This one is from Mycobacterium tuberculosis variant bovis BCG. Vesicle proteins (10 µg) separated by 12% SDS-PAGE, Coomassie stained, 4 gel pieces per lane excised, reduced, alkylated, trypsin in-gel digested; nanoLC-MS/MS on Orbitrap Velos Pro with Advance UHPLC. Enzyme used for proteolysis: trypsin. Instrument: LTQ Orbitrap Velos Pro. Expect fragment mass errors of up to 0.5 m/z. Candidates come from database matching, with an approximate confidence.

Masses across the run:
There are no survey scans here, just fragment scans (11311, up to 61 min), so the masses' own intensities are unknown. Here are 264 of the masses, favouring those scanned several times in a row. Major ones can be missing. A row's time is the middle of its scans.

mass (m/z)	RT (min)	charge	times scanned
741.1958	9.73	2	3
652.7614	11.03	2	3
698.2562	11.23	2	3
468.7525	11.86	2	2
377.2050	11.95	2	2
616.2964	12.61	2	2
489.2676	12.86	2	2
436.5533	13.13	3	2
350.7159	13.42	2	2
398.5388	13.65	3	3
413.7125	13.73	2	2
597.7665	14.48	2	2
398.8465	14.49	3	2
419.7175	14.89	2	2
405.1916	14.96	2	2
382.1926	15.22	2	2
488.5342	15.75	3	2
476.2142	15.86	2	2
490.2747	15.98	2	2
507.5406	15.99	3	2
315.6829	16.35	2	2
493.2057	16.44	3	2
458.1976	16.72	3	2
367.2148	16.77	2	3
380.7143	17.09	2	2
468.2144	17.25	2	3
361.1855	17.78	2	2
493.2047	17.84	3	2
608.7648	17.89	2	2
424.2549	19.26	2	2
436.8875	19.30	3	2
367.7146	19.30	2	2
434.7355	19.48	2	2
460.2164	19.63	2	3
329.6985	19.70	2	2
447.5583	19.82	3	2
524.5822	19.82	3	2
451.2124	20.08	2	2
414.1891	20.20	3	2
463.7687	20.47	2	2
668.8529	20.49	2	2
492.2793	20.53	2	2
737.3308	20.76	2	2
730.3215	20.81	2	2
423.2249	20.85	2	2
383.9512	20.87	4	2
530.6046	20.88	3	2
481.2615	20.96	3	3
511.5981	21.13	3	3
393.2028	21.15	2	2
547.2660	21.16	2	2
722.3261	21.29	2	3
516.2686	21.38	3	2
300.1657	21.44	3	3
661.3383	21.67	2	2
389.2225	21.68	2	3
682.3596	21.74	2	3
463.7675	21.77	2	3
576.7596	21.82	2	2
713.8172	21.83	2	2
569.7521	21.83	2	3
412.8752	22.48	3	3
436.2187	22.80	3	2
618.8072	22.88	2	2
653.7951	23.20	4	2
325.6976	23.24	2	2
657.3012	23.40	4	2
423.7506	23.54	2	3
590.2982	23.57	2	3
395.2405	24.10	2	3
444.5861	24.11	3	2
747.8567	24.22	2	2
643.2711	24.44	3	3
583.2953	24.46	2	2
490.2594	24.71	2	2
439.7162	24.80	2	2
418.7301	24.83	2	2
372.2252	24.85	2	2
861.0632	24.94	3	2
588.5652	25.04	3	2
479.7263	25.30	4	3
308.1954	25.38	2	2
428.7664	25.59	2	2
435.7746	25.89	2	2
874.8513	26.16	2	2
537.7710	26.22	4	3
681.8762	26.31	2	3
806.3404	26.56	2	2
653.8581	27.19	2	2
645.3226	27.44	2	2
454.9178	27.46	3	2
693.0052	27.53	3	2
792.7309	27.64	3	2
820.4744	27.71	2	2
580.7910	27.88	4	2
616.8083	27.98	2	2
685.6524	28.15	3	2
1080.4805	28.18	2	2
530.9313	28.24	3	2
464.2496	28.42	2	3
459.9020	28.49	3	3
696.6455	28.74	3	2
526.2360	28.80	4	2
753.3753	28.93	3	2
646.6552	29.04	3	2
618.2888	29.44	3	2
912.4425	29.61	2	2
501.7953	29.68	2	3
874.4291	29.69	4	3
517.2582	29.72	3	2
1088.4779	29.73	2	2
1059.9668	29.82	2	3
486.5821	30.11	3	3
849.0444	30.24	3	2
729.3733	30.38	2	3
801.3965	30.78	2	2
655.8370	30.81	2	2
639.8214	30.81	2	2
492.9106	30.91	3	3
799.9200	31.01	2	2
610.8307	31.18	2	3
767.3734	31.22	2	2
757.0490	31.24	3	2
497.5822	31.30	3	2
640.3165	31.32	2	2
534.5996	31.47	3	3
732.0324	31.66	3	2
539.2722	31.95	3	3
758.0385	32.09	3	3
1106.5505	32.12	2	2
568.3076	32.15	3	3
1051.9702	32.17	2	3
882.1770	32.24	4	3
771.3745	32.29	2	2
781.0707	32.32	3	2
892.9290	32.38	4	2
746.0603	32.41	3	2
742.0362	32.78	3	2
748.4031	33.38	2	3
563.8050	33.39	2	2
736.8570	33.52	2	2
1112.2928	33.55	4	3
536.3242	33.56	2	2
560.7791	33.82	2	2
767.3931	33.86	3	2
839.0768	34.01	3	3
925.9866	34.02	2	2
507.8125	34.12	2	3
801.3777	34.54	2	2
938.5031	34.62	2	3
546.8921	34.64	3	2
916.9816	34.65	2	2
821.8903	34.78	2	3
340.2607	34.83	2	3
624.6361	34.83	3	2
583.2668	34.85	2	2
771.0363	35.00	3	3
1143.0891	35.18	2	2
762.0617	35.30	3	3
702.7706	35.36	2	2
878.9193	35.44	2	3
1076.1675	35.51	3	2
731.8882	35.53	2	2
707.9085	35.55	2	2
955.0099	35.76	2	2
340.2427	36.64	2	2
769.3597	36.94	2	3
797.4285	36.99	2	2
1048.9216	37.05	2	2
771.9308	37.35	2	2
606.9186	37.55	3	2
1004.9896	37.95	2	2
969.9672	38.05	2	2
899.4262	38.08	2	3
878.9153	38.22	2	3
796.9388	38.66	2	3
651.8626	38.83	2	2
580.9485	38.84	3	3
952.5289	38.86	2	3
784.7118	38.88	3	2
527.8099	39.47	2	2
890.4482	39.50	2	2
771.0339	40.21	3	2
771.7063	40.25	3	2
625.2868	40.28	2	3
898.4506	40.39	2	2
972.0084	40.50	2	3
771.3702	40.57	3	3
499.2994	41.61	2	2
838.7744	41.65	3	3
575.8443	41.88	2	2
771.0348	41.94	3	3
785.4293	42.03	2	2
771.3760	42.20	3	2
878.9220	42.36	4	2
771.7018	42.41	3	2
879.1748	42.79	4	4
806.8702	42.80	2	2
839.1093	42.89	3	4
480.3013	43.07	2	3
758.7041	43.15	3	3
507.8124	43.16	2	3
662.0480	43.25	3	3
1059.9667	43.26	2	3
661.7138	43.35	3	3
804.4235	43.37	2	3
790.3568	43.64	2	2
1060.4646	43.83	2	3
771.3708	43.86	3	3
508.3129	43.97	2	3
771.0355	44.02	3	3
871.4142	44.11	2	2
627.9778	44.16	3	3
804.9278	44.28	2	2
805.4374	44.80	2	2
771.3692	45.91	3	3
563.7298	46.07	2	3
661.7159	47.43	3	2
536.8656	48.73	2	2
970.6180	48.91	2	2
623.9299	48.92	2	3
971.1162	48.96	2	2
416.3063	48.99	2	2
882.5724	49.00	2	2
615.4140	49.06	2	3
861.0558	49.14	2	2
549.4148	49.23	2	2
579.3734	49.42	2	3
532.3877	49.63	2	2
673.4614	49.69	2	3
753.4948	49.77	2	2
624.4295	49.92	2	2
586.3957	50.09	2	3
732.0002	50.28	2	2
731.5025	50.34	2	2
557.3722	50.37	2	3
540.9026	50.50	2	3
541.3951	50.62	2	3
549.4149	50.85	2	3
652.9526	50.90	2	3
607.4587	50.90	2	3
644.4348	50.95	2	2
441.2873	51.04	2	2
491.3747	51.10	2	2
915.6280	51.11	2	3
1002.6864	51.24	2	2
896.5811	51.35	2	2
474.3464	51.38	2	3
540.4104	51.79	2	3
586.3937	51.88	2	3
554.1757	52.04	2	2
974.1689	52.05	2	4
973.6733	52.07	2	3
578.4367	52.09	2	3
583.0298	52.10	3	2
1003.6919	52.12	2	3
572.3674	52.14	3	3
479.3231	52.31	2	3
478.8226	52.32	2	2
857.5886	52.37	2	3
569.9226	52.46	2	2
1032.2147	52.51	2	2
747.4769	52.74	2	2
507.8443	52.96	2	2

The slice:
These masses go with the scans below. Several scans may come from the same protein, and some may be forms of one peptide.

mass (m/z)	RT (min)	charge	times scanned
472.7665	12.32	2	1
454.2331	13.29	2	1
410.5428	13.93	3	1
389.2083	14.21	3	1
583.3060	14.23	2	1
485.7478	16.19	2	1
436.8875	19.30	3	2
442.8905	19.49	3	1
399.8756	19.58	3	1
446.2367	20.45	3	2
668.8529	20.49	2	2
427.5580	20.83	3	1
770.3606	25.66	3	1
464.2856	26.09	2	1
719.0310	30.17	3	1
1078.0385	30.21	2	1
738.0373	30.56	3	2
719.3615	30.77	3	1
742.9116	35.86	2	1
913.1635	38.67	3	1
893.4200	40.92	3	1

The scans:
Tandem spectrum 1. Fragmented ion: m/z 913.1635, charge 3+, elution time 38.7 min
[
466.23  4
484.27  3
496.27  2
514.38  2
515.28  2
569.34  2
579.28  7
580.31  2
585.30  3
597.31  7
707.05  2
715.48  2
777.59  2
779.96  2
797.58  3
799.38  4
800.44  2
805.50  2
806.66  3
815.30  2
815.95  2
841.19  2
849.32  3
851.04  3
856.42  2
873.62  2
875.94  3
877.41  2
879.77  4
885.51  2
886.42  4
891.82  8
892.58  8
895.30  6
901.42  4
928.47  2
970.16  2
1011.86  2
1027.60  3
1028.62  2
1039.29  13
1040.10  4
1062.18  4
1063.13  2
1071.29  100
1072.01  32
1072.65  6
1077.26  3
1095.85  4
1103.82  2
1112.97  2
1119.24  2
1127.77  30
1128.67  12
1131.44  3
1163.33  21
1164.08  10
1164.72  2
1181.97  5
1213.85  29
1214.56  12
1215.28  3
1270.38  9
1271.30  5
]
Peak identities:
- 585.30: y5+
- 799.38: y7+ +TL
- 928.47: y8+ +E
- 1027.60: y9+ +V
- 851.04: y15++
- 1071.29: y19++
- 1127.77: y20++ +L
- 1163.33: y21++ +A
- 1213.85: y22++ +T
- 1270.38: y23++ +I
- 484.27: b5+
- 597.31: b6+ +L
- 1077.26: b20++
- 466.23: b5-H2O+
- 579.28: b6-H2O+
- 580.31: b6-H2O+ iso1
- 800.44: y7+ iso1
- 1028.62: y9+ iso1
Peptide candidates: {"TPITALPTELAAM[+15.9949]REVVETLAPIER": "99%"}
Source protein: Peptidase M28 (DSJ38_18100, A0AB73YNW0)

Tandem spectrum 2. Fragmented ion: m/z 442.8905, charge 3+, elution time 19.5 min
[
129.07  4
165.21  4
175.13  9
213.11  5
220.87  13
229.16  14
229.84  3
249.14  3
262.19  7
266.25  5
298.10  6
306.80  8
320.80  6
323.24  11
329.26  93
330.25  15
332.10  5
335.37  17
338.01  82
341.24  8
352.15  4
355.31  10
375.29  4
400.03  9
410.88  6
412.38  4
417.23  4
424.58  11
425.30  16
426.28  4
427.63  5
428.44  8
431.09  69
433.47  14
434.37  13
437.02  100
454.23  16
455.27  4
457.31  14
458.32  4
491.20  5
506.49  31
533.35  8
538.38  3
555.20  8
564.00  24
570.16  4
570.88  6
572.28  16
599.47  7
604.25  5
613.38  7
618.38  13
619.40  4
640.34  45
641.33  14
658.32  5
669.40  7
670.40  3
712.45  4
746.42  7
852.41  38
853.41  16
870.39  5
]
Peak identities:
- 175.13: y1+ +R
- 329.26: y3+ +PG
- 457.31: y4+ +K
- 229.16: y4++
- 572.28: y5+ +D
- 669.40: y6+ +P
- 335.37: y6++
- 428.44: y7++ +W
- 506.49: y8++ +R
- 338.01: y8+++
- 564.00: y9++ +D
- 599.47: y10++ +A
- 400.03: y10+++
- 658.32: b5+
- 870.39: b7+ +PD
- 298.10: b3-H2O+
- 454.23: b4-H2O+
- 640.34: b5-H2O+
- 852.41: b7-H2O+
- 437.02: p-H2O+++
- 458.32: y4+ iso1
- 641.33: b5-H2O+ iso1
- 670.40: y6+ iso1
- 853.41: b7-H2O+ iso1
Peptide candidates: {"EADRWPDKPGR": "99%"}
Source protein: Probable M18 family aminopeptidase 2 (apeB, P9WHT1)

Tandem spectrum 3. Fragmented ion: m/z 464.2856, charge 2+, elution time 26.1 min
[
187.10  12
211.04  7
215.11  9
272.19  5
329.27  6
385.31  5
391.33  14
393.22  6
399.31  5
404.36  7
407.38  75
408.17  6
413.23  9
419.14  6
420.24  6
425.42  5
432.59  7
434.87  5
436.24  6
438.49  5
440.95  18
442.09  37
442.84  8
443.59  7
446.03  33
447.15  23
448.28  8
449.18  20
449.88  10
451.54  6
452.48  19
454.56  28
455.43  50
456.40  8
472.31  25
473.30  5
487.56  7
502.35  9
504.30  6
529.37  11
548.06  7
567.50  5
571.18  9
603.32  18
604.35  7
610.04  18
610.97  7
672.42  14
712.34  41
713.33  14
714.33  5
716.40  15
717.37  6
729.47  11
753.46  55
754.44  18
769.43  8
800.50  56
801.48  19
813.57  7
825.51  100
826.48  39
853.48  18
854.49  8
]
Peak identities: -
Peptide candidates: unidentified

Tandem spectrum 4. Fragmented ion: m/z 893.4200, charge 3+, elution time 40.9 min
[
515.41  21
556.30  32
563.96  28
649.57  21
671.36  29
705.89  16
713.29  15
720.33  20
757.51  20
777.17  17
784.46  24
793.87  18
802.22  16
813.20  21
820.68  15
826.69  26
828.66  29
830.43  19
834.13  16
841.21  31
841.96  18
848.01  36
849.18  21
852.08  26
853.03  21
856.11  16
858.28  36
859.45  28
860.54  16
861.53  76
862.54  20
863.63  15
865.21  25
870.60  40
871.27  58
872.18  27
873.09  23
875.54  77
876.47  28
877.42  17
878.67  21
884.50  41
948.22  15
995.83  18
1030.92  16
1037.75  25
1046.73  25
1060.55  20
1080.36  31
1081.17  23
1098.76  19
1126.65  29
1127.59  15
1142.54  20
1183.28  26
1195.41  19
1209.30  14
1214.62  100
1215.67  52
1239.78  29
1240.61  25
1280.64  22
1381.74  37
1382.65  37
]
Peak identities:
- 556.30: y5+
- 671.36: y6+ +D
- 784.46: y7+ +L
- 841.21: y8+ +G
- 1126.65: y11+ +PTS
- 563.96: y11++
- 1183.28: y21++
- 1239.78: y22++ +I
- 1142.54: b10+
- 777.17: b13++ +LD[+52.9115]E
- 948.22: b17++
- 515.41: y10++ or a5+
- 1127.59: y11+ iso1
Peptide candidates: {"SLINDPELLFLDEPTSGLDPVNAR with an iron(III) ion in place of three protons (+52.911 Da) (unlocalised)": "40%"}
Source protein: Fluoroquinolones export ATP-binding protein Rv2688c (Rv2688c, P9WQL7) (or a close relative), if the peptide is right

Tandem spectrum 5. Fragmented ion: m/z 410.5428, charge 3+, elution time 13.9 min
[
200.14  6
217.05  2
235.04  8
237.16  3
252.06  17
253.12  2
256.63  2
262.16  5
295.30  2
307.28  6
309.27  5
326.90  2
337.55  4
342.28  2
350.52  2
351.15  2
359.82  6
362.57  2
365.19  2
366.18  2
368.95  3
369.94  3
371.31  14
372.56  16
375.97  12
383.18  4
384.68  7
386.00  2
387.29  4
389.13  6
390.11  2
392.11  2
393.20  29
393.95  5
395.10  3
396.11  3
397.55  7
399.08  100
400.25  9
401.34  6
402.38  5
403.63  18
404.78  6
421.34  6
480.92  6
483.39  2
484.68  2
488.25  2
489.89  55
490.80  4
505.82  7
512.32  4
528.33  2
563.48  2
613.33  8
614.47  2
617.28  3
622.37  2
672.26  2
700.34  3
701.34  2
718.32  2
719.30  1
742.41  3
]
Peak identities:
- 262.16: y2+ +SR
- 399.08: y3+ +H
- 512.32: y4+ +I
- 613.33: y5+ +T
- 307.28: y5++
- 742.41: y6+ +E
- 421.34: y7++ +V
- 489.89: y8++ +H
- 372.56: y9+++ +H
- 252.06: b2+ +NH
- 389.13: b3+ +H
- 488.25: b4+ +V
- 617.28: b5+ +E
- 718.32: b6+ +T
- 484.68: b8++ +IH
- 235.04: b2-NH3+
- 390.11: b3+ iso1
- 400.25: y3+ iso1
- 614.47: y5+ iso1
Peptide candidates: {"NHHVETIHSR": "99%"}
Source protein: Fluoroquinolones export ATP-binding protein Rv2688c (Rv2688c, P9WQL7) (or a close relative)

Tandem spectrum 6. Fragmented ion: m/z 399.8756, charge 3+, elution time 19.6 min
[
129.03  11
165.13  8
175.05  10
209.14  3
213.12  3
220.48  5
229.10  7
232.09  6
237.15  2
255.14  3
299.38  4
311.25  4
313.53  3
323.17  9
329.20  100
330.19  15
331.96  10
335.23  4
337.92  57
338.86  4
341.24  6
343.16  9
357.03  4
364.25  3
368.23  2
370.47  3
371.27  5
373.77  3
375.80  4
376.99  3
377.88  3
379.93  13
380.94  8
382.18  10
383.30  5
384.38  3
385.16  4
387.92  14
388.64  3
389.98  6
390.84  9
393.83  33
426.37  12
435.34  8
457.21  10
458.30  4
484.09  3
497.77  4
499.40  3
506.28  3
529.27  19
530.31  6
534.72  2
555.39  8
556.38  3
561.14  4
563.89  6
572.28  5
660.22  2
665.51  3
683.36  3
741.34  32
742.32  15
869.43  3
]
Compared with scan 2, the neutral mass is about 129.04 Da lighter. Recurring here: scan 2's y1+, y3+, y4+, y5+, y6++, y8++, y8+++ and y9++. Moved by the same mass, divided by the ion's charge: scan 2's b5+ to 529.27 (b4+ here), b7+ to 741.34 (b6+ here), y4++ to 165.13 (y3++ here).
Peak identities:
- 175.05: y1+ +R
- 232.09: y2+ +G
- 329.20: y3+ +P
- 165.13: y3++
- 457.21: y4+ +K
- 572.28: y5+ +D
- 335.23: y6++ +P
- 506.28: y8++ +RW
- 337.92: y8+++
- 563.89: y9++ +D
- 343.16: b3+ +ADR
- 529.27: b4+ +W
- 741.34: b6+ +PD
- 371.27: b6++
- 869.43: b7+ +K
- 435.34: b7++
- 323.17: b8+++ +P
- 426.37: b7-H2O++
- 393.83: p-H2O+++
- 458.30: y4+ iso1
- 530.31: b4+ iso1
- 742.32: b6+ iso1
Peptide candidates: {"ADRWPDKPGR": "99%"}
Source protein: Probable M18 family aminopeptidase 2 (apeB, P9WHT1)

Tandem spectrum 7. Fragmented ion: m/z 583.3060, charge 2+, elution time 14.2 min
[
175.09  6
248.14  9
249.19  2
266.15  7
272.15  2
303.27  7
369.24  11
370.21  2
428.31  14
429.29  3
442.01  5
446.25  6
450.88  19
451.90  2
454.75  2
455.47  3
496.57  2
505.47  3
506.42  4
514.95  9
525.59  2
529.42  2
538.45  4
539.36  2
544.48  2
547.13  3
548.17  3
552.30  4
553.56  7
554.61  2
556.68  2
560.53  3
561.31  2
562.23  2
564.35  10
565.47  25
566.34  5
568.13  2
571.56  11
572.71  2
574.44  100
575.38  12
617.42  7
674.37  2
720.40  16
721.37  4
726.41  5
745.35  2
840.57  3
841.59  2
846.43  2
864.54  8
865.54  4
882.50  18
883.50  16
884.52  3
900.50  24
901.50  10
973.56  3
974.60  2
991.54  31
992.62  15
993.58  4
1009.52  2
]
Peak identities:
- 175.09: y1+ +R
- 446.25: y3+ +RD
- 674.37: y5+ +LD
- 900.50: y7+ +PE
- 450.88: y7++
- 514.95: y8++ +K
- 266.15: b2+ +HK
- 720.40: b6+
- 991.54: b8+ +RD
- 428.31: y3-H2O+
- 882.50: y7-H2O+
- 248.14: b2-H2O+
- 973.56: b8-H2O+
- 574.44: p-H2O++
- 721.37: b6+ iso1
- 901.50: y7+ iso1
- 992.62: b8+ iso1
Peptide candidates: {"HKPELDRDR": "99%"}
Source protein: Peptidase M28 (DSJ38_18100, A0AB73YNW0)

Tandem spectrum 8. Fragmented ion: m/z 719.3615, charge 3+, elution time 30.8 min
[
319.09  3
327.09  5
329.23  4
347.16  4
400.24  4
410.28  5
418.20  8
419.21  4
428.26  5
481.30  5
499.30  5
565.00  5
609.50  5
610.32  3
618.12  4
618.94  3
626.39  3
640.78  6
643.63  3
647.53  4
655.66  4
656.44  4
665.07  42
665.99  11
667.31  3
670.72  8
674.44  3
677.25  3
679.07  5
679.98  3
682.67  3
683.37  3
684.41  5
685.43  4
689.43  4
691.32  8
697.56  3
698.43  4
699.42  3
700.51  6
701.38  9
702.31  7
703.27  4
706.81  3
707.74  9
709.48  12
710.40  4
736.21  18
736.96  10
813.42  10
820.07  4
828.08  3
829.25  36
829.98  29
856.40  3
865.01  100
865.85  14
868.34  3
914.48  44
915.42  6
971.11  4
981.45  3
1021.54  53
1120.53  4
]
Peak identities:
- 736.21: y13++
- 829.25: y14++ +W
- 865.01: y15++ +A
- 914.48: y16++ +V
- 971.11: y17++ +L
- 329.23: b4+
- 428.26: b5+ +V
- 499.30: b6+ +A
- 410.28: b5-H2O+
- 481.30: b6-H2O+
- 667.31: b7-H2O+
Peptide candidates: {"AGSLVAWNAEQSGHTQ[+0.9840]VPFR": "65%", "AGSLVAWNAEQ[+0.9840]SGHTQVPFR": "20%", "AGSLVAWN[+0.9840]AEQSGHTQVPFR": "10%"}
These differ only in where the modification sits.
Source protein: Probable M18 family aminopeptidase 2 (apeB, P9WHT1)

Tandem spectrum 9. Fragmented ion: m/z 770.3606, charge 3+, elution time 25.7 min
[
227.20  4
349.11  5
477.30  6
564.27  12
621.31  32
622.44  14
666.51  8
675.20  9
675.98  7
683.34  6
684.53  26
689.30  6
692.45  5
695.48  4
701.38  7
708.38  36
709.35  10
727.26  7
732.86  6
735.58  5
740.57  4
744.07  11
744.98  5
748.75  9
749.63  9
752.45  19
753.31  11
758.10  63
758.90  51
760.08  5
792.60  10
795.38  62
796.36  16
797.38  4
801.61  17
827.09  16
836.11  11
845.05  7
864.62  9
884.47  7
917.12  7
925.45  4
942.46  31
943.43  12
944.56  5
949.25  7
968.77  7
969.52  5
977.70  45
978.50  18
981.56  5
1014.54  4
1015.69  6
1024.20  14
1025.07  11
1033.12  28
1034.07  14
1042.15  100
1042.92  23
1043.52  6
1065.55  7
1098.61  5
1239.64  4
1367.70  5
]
Peak identities:
- 349.11: y3+ +SSR
- 477.30: y4+ +Q
- 564.27: y5+ +S
- 621.31: y6+ +G
- 708.38: y7+ +S
- 795.38: y8+ +S
- 942.46: y9+ +F
- 666.51: y13++
- 827.09: y16++ +AHL
- 884.47: y17++ +D
- 977.70: y19++ +GE
- 1042.15: y20++ +E
- 1098.61: y21++ +L
- 227.20: b2+ +LL
- 1065.55: b10+
- 1239.64: b12+ +SS
- 1367.70: b13+ +Q
- 684.53: b13++
- 758.10: b14++ +F
- 801.61: b15++ +S
- 845.05: b16++ +S
- 917.12: b18++ +GS
- 925.45: y9-NH3+
- 1033.12: y20-H2O++
- 792.60: b15-H2O++
- 836.11: b16-H2O++
- 864.62: b17-H2O++
- 622.44: y6+ iso1
- 709.35: y7+ iso1
- 796.36: y8+ iso1
- 943.43: y9+ iso1
Peptide candidates: {"LLEGEDAHLSSSQFSSGSQSSR": "99%"}
Source protein: Keratin, type I cytoskeletal 14 (KRT14, P02533, Homo sapiens) (or a close relative), a common contaminant

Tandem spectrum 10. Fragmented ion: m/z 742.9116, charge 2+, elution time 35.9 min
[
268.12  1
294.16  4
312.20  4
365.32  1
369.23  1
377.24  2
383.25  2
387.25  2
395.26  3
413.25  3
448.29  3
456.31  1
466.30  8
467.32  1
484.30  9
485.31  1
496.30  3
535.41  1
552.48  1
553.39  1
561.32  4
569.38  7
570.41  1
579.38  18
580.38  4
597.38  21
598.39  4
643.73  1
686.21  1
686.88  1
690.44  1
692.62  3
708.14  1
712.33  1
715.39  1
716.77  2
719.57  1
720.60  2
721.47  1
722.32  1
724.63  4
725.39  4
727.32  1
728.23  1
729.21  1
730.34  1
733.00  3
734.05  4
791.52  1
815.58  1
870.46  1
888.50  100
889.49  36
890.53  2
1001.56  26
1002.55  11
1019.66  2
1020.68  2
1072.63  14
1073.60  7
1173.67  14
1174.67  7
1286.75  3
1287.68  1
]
Peak identities:
- 448.29: y4+
- 561.32: y5+ +L
- 888.50: y8+ +PTE
- 1001.56: y9+ +L
- 1072.63: y10+ +A
- 1173.67: y11+ +T
- 1286.75: y12+ +I
- 692.62: y13++ +P
- 312.20: b3+ +TPI
- 413.25: b4+ +T
- 484.30: b5+ +A
- 597.38: b6+ +L
- 294.16: b3-H2O+
- 395.26: b4-H2O+
- 466.30: b5-H2O+
- 579.38: b6-H2O+
- 569.38: a6+
- 734.05: p-H2O++
- 467.32: b5-H2O+ iso1
- 485.31: b5+ iso1
- 598.39: b6+ iso1
- 889.49: y8+ iso1
- 1002.55: y9+ iso1
- 1073.60: y10+ iso1
- 1174.67: y11+ iso1
- 1287.68: y12+ iso1
Peptide candidates: {"TPITALPTELAAMR": "99%"}
Source protein: Peptidase M28 (DSJ38_18100, A0AB73YNW0)

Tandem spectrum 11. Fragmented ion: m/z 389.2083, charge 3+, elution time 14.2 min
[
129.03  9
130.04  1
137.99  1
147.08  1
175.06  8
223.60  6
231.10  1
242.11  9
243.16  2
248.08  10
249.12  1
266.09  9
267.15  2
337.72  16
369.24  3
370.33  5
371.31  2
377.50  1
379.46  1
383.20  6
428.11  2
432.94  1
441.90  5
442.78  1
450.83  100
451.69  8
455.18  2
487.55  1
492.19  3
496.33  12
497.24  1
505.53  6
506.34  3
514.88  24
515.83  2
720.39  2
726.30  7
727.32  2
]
Same neutral mass as scan 7, in a different charge state and at about the same time. The peaks in common include scan 7's b2+, y1+, y7++ and y8++.
Peak identities:
- 175.06: y1+ +R
- 223.60: y3++ +RD
- 337.72: y5++ +LD
- 450.83: y7++ +PE
- 514.88: y8++ +K
- 266.09: b2+ +HK
- 492.19: b4+ +PE
- 496.33: b8++
- 441.90: y7-H2O++
- 248.08: b2-H2O+
- 383.20: p-H2O+++
Peptide candidates: {"HKPELDRDR": "99%"}
Source protein: Peptidase M28 (DSJ38_18100, A0AB73YNW0)

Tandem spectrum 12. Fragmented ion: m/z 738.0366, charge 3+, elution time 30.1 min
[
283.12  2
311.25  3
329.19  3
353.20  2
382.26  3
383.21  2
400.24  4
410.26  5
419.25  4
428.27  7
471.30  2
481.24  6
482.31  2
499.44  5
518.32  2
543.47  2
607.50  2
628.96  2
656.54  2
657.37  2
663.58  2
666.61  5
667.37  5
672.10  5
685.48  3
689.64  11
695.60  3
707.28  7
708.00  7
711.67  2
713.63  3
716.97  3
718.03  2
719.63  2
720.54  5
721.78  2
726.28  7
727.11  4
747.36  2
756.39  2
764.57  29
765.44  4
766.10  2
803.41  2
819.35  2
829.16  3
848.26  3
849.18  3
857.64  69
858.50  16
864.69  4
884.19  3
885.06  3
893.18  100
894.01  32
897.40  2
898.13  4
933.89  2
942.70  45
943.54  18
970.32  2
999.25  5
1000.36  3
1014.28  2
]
Peak identities:
- 419.25: y3+ +PFR
- 747.36: y6+ +TQV
- 764.57: y13++
- 857.64: y14++ +W
- 893.18: y15++ +A
- 942.70: y16++ +V
- 329.19: b4+
- 428.27: b5+ +V
- 499.44: b6+ +A
- 685.48: b7+ +W
- 689.64: y18-H2O+++
- 311.25: b4-H2O+
- 410.26: b5-H2O+
Peptide candidates: {"AGSLVAWNAEQSGH[+57.0215]TQVPFR": "65%"}
Source protein: Probable M18 family aminopeptidase 2 (apeB, P9WHT1), if the peptide is right

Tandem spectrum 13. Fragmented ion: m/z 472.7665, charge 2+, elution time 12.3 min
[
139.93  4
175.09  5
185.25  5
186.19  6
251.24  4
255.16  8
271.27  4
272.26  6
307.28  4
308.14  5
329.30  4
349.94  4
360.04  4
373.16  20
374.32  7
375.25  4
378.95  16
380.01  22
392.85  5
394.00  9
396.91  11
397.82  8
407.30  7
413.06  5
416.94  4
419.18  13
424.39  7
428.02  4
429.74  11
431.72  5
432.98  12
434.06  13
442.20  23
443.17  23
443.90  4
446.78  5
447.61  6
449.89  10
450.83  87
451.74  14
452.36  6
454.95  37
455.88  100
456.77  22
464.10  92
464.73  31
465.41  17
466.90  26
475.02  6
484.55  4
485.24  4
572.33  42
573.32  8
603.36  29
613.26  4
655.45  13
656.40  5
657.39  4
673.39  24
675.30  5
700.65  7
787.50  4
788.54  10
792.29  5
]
Peak identities:
- 175.09: y1+ +R
- 272.26: y2+ +P
- 373.16: y3+ +T
- 603.36: y5+ +TE
- 443.17: b3+ +K[+57.0215]RT
- 572.33: b4+ +E
- 673.39: b5+ +T
- 255.16: y2-NH3+
- 485.24: y4-NH3+
- 655.45: b5-H2O+
- 464.10: p-H2O++
- 464.73: p-NH3++
- 374.32: y3+ iso1
- 573.32: b4+ iso1
Peptide candidates: {"K[+57.0215]RTETPR": "45%", "[+57.0215]-KRTETPR": "40%"}
These differ only in where the modification sits.
Source protein: Peptidase M28 (DSJ38_18100, A0AB73YNW0)

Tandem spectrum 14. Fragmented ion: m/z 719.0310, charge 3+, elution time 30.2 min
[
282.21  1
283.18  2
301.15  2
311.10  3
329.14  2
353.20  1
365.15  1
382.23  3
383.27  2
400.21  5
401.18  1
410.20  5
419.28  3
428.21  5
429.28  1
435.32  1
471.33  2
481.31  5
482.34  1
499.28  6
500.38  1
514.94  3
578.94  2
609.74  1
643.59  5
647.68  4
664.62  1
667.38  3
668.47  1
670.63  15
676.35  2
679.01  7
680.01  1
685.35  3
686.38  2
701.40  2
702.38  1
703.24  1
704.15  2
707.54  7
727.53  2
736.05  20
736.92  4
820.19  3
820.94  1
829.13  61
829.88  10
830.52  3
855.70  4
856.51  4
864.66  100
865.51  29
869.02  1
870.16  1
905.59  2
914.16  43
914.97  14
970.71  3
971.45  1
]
Peak identities:
- 419.28: y3+ +PFR
- 514.94: y9++
- 643.59: y11++ +EQ
- 679.01: y12++ +A
- 736.05: y13++ +N
- 829.13: y14++ +W
- 864.66: y15++ +A
- 914.16: y16++ +V
- 970.71: y17++ +L
- 329.14: b4+
- 428.21: b5+ +V
- 499.28: b6+ +A
- 685.35: b7+ +W
- 311.10: b4-H2O+
- 410.20: b5-H2O+
- 481.31: b6-H2O+
- 667.38: b7-H2O+
- 670.63: y18-H2O+++ or y12-NH3++
- 429.28: b5+ iso1
- 482.34: b6-H2O+ iso1
- 668.47: b7-H2O+ iso1
- 686.38: b7+ iso1
Peptide candidates: {"AGSLVAWNAEQSGHTQVPFR": "99%"}
Source protein: Probable M18 family aminopeptidase 2 (apeB, P9WHT1)

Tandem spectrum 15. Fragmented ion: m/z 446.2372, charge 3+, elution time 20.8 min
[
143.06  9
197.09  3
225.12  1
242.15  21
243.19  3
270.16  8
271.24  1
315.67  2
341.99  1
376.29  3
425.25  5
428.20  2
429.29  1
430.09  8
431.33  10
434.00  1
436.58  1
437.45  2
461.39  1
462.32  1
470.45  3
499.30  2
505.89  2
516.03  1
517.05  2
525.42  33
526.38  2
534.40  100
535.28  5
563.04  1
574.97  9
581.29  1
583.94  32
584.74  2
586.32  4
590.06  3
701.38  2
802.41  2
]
Peak identities:
- 499.30: y4+
- 586.32: y5+ +S
- 701.38: y6+ +D
- 802.41: y7+ +T
- 470.45: y8++ +H
- 534.40: y10++ +GA
- 583.94: y11++ +V
- 376.29: b7++
- 525.42: b10++ +SPN
- 574.97: y11-H2O++
- 143.06: a1+
- 242.15: a2+
Peptide candidates: {"[+57.0215]-IVGAHTDSPNLR": "85%"}
Source protein: Probable M18 family aminopeptidase 2 (apeB, P9WHT1)

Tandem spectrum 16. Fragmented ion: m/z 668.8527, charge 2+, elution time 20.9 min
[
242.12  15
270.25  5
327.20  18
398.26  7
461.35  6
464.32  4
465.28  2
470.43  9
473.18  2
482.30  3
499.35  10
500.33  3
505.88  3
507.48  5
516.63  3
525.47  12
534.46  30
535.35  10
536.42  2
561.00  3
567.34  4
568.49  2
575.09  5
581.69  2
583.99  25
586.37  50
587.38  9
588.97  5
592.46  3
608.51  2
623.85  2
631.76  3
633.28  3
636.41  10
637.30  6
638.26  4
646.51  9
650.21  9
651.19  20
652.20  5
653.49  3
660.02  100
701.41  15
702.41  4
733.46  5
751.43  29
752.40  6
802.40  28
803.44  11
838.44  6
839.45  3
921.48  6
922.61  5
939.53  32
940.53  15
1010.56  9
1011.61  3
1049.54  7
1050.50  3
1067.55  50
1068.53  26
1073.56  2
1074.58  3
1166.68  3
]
The same neutral mass as scan 15, in a different charge state and at about the same time. The peaks in common include scan 15's y4+, y5+, y6+, y7+, y8++, y10++ and y11++.
Peak identities:
- 499.35: y4+
- 586.37: y5+ +S
- 701.41: y6+ +D
- 802.40: y7+ +T
- 939.53: y8+ +H
- 470.43: y8++
- 1010.56: y9+ +A
- 505.88: y9++
- 1067.55: y10+ +G
- 534.46: y10++
- 1166.68: y11+ +V
- 583.99: y11++
- 327.20: b3+ +[+57.0215]-IVG
- 398.26: b4+ +A
- 535.35: b5+ +H
- 636.41: b6+ +T
- 751.43: b7+ +D
- 838.44: b8+ +S
- 482.30: y4-NH3+
- 921.48: y8-H2O+
- 733.46: b7-H2O+
- 242.12: a2+
- 525.47: b10++ or y10-H2O++
- 660.02: p-H2O++
- 500.33: y4+ iso1
- 536.42: b5+ iso1
- 587.38: y5+ iso1
- 702.41: y6+ iso1
- 752.40: b7+ iso1
- 803.44: y7+ iso1
- 839.45: b8+ iso1
- 940.53: y8+ iso1
- 1011.61: y9+ iso1
- 1068.53: y10+ iso1
Peptide candidates: {"[+57.0215]-IVGAHTDSPNLR": "85%"}
Source protein: Probable M18 family aminopeptidase 2 (apeB, P9WHT1)

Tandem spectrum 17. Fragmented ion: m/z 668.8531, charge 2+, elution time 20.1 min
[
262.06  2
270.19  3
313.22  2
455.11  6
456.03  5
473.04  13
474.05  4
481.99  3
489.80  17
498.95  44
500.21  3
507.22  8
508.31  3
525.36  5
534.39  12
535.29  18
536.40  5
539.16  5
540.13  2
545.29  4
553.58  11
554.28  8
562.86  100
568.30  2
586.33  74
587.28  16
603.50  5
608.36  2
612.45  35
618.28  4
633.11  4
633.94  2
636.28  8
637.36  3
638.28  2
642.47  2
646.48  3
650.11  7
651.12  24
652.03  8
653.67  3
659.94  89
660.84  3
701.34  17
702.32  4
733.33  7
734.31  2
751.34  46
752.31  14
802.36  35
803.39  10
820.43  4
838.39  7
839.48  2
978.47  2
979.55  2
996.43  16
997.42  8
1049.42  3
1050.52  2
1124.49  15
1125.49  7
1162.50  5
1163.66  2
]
Same precursor as scan 16. A modification may sit on another residue here, which would move the fragments between the two sites. Shared peaks include scan 16's b5+, b6+, b7+, b8+, y5+, y6+ and y7+.
Peak identities:
- 586.33: y5+
- 701.34: y6+ +D
- 802.36: y7+ +T
- 996.43: y8+ +H[+57.0215]
- 498.95: y8++
- 534.39: y9++ +A
- 1124.49: y10+ +G
- 562.86: y10++
- 612.45: y11++ +V
- 535.29: b5+
- 636.28: b6+ +T
- 751.34: b7+ +D
- 838.39: b8+ +S
- 1049.42: b10+ +PN
- 1162.50: b11+ +L
- 568.30: y5-H2O+
- 978.47: y8-H2O+
- 489.80: y8-H2O++
- 618.28: b6-H2O+
- 733.33: b7-H2O+
- 820.43: b8-H2O+
- 313.22: a4+
- 507.22: a5+
- 659.94: p-H2O++
- 536.40: b5+ iso1
- 587.28: y5+ iso1
- 637.36: b6+ iso1
- 702.32: y6+ iso1
- 734.31: b7-H2O+ iso1
- 752.31: b7+ iso1
- 803.39: y7+ iso1
- 839.48: b8+ iso1
- 979.55: y8-H2O+ iso1
- 997.42: y8+ iso1
- 1125.49: y10+ iso1
- 1163.66: b11+ iso1
Peptide candidates: {"IVGAH[+57.0215]TDSPNLR": "90%"}
Source protein: Probable M18 family aminopeptidase 2 (apeB, P9WHT1)

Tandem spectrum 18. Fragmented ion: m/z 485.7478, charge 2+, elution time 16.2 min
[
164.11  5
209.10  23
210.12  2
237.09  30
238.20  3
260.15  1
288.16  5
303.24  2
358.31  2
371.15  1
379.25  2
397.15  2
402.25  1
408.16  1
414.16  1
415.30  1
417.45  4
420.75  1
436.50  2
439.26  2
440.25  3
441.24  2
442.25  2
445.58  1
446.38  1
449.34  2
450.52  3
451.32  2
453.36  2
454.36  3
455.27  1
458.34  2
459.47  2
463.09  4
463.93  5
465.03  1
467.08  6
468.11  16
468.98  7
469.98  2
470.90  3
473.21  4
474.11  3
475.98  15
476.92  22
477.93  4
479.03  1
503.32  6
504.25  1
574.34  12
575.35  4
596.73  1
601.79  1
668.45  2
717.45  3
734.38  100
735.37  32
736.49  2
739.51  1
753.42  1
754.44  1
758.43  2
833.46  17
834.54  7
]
Peak identities:
- 503.32: y5+
- 574.34: y6+ +A
- 734.38: y7+ +C[+57.0215]
- 833.46: y8+ +V
- 237.09: b2+ +HV
- 468.11: b4+ +C[+57.0215]A
- 379.25: b3-H2O+
- 209.10: a2+
- 440.25: a4+
- 476.92: p-H2O++
- 504.25: y5+ iso1
- 575.35: y6+ iso1
- 735.37: y7+ iso1
- 834.54: y8+ iso1
Peptide candidates: {"HVC[+57.0215]ATVAGR": "99%"}
Source protein: Probable M18 family aminopeptidase 2 (apeB, P9WHT1)

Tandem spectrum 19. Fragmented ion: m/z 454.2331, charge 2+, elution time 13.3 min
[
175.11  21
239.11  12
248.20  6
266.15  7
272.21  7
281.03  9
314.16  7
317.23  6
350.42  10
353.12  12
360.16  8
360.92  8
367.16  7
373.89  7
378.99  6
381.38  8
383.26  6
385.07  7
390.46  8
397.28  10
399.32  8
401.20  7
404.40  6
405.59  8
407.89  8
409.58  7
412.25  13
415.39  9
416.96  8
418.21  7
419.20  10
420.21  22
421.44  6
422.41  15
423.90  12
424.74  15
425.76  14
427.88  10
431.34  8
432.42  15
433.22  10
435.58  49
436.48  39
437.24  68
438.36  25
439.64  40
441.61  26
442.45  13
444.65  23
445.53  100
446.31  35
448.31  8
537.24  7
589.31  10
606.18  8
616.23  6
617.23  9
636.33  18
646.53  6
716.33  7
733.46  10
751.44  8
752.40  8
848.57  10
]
Peak identities:
- 175.11: y1+ +R
- 537.24: y5+
- 636.33: y6+ +V
- 751.44: y7+ +D
- 272.21: b2+ +RD
- 646.53: b6+
- 733.46: b7+ +S
- 418.21: y4-H2O+
- 419.20: y4-NH3+
- 353.12: b3-H2O+
- 716.33: b7-NH3+
- 445.53: p-H2O++
Peptide candidates: {"RDVTSSSR": "99%"}
Source protein: Keratin, type I cytoskeletal 14 (KRT14, P02533, Homo sapiens) (or a close relative), a common contaminant

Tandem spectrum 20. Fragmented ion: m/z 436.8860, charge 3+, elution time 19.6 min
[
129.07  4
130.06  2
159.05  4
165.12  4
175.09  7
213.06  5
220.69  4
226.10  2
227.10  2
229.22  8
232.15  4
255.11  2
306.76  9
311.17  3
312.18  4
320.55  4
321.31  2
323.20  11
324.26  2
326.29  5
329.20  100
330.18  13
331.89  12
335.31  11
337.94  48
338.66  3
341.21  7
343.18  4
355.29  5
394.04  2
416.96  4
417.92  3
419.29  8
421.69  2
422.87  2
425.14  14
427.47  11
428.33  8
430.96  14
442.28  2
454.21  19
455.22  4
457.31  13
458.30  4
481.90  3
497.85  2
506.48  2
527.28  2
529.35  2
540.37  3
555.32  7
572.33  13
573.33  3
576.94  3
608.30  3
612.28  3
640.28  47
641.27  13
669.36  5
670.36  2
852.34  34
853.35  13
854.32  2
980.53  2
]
Against scan 2, this peptide measures about 18.01 Da lighter. Shared peaks include that scan's y1+, y3+, y4+, y4++, y5+, y6+, y6++ and y8+++. Moved by the same mass: scan 2's b5+ to 640.28, b7+ to 852.34.
Peak identities:
- 175.09: y1+ +R
- 232.15: y2+ +G
- 329.20: y3+ +P
- 165.12: y3++
- 457.31: y4+ +K
- 229.22: y4++
- 572.33: y5+ +D
- 669.36: y6+ +P
- 335.31: y6++
- 337.94: y8+++ +RW
- 454.21: b4+
- 640.28: b5+ +W
- 852.34: b7+ +PD
- 980.53: b8+ +K
- 311.17: y3-H2O+
- 430.96: p-H2O+++
- 159.05: imm(W)
- 455.22: b4+ iso1
- 458.30: y4+ iso1
- 573.33: y5+ iso1
- 641.27: b5+ iso1
- 670.36: y6+ iso1
- 853.35: b7+ iso1
Peptide candidates: {"EAD[-18.0106]RWPDKPGR": "55%", "E[-18.0106]ADRWPDKPGR": "30%"}
These differ only in where the modification sits.
Source protein: Probable M18 family aminopeptidase 2 (apeB, P9WHT1)

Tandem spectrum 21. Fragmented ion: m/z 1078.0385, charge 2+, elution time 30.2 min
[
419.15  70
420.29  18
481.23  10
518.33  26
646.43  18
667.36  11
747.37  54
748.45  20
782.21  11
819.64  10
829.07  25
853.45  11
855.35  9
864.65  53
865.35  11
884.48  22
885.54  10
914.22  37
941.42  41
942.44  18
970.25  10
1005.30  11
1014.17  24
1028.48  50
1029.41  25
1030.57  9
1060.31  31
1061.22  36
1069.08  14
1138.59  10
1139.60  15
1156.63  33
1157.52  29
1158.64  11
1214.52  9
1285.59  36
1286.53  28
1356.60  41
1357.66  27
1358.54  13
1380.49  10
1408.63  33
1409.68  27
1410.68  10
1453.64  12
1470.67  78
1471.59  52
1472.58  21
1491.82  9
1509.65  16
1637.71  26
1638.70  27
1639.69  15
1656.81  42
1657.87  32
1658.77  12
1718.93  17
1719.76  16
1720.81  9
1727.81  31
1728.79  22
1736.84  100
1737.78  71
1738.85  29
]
Same neutral mass as scan 14, at another charge and at about the same time. Shared peaks include that scan's y3+, y14++, y15++ and y16++.
Peak identities:
- 419.15: y3+ +PFR
- 518.33: y4+ +V
- 646.43: y5+ +Q
- 747.37: y6+ +T
- 884.48: y7+ +H
- 941.42: y8+ +G
- 1028.48: y9+ +S
- 1156.63: y10+ +Q
- 1285.59: y11+ +E
- 1356.60: y12+ +A
- 1470.67: y13+ +N
- 1656.81: y14+ +W
- 829.07: y14++
- 1727.81: y15+ +A
- 864.65: y15++
- 914.22: y16++ +V
- 1014.17: y18++ +SL
- 1214.52: b12+
- 1408.63: b14+ +GH
- 1509.65: b15+ +T
- 1637.71: b16+ +Q
- 1736.84: b17+ +V
- 1138.59: y10-H2O+
- 1139.60: y10-NH3+
- 1453.64: y13-NH3+
- 481.23: b6-H2O+
- 667.36: b7-H2O+
- 853.45: b9-NH3+
- 1069.08: p-H2O++
- 420.29: y3+ iso1
- 748.45: y6+ iso1
- 885.54: y7+ iso1
- 942.44: y8+ iso1
- 1029.41: y9+ iso1
- 1157.52: y10+ iso1
- 1286.53: y11+ iso1
- 1357.66: y12+ iso1
- 1409.68: b14+ iso1
- 1471.59: y13+ iso1
- 1657.87: y14+ iso1
- 1728.79: y15+ iso1
- 1737.78: b17+ iso1
Peptide candidates: {"AGSLVAWNAEQSGHTQVPFR": "99%"}
Source protein: Probable M18 family aminopeptidase 2 (apeB, P9WHT1)

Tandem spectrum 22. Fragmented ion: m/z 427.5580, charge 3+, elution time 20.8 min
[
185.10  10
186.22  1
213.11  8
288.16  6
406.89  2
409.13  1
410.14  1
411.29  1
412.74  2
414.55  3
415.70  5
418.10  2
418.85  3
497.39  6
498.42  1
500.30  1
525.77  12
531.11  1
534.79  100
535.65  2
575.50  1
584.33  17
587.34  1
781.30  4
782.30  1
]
Peak identities:
- 288.16: y2+ +LR
- 534.79: y10++
- 584.33: y11++ +V
- 213.11: b2+ +IV
- 781.30: b8+
- 525.77: y10-H2O++
- 185.10: a2+
- 782.30: b8+ iso1
Peptide candidates: {"IVGAHTDSPN[+0.9840]LR": "90%"}
Source protein: Probable M18 family aminopeptidase 2 (apeB, P9WHT1)

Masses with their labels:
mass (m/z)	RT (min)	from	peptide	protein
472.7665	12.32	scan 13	K[+57.0215]RTETPR (site uncertain)	Peptidase M28 (A0AB73YNW0)
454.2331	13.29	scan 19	RDVTSSSR	KRT14 of Homo sapiens (or a close relative), a contaminant
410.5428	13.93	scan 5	NHHVETIHSR	Rv2688c (or a close relative)
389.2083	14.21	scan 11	HKPELDRDR	Peptidase M28 (A0AB73YNW0)
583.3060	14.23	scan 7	HKPELDRDR	Peptidase M28 (A0AB73YNW0)
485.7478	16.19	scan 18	HVC[+57.0215]ATVAGR	apeB
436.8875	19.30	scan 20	EAD[-18.0106]RWPDKPGR (site uncertain)	apeB
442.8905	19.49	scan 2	EADRWPDKPGR	apeB
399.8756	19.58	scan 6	ADRWPDKPGR	apeB
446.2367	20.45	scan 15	[+57.0215]-IVGAHTDSPNLR	apeB
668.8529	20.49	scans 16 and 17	IVGAH[+57.0215]TDSPNLR	apeB
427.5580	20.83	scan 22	IVGAHTDSPN[+0.9840]LR	apeB
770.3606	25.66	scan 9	LLEGEDAHLSSSQFSSGSQSSR	KRT14 of Homo sapiens (or a close relative), a contaminant
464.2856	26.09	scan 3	not assigned	-
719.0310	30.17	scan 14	AGSLVAWNAEQSGHTQVPFR	apeB
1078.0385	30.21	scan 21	AGSLVAWNAEQSGHTQVPFR	apeB
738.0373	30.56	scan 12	AGSLVAWNAEQSGH[+57.0215]TQVPFR (uncertain)	apeB, if the peptide is right
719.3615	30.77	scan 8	AGSLVAWNAEQSGHTQ[+0.9840]VPFR (site uncertain)	apeB
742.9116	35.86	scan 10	TPITALPTELAAMR	Peptidase M28 (A0AB73YNW0)
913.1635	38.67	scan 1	TPITALPTELAAM[+15.9949]REVVETLAPIER	Peptidase M28 (A0AB73YNW0)
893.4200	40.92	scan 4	SLINDPELLFLDEPTSGLDPVNAR, carrying an iron(III) ion in place of three protons (+52.911 Da) at an undetermined site (only a guess)	Rv2688c (or a close relative), if the peptide is right

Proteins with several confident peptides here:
- Scans 1, 7, 10, 11 and 13: 4 peptides of Peptidase M28 (DSJ38_18100, A0AB73YNW0). These scans cover residues 29-53, 142-148 and 304-312 of its 428 residues.
- Scans 2, 6, 8, 14, 15, 16, 17, 18, 20, 21 and 22: 5 peptides of Probable M18 family aminopeptidase 2 (apeB, P9WHT1). These scans cover residues 20-28, 39-49 and 55-86 of its 433 residues. Scan 12 may belong here too.
- Scans 9 and 19: 2 peptides of Keratin, type I cytoskeletal 14 (KRT14, P02533, Homo sapiens), a common contaminant. These scans cover residues 418-446 of its 472 residues.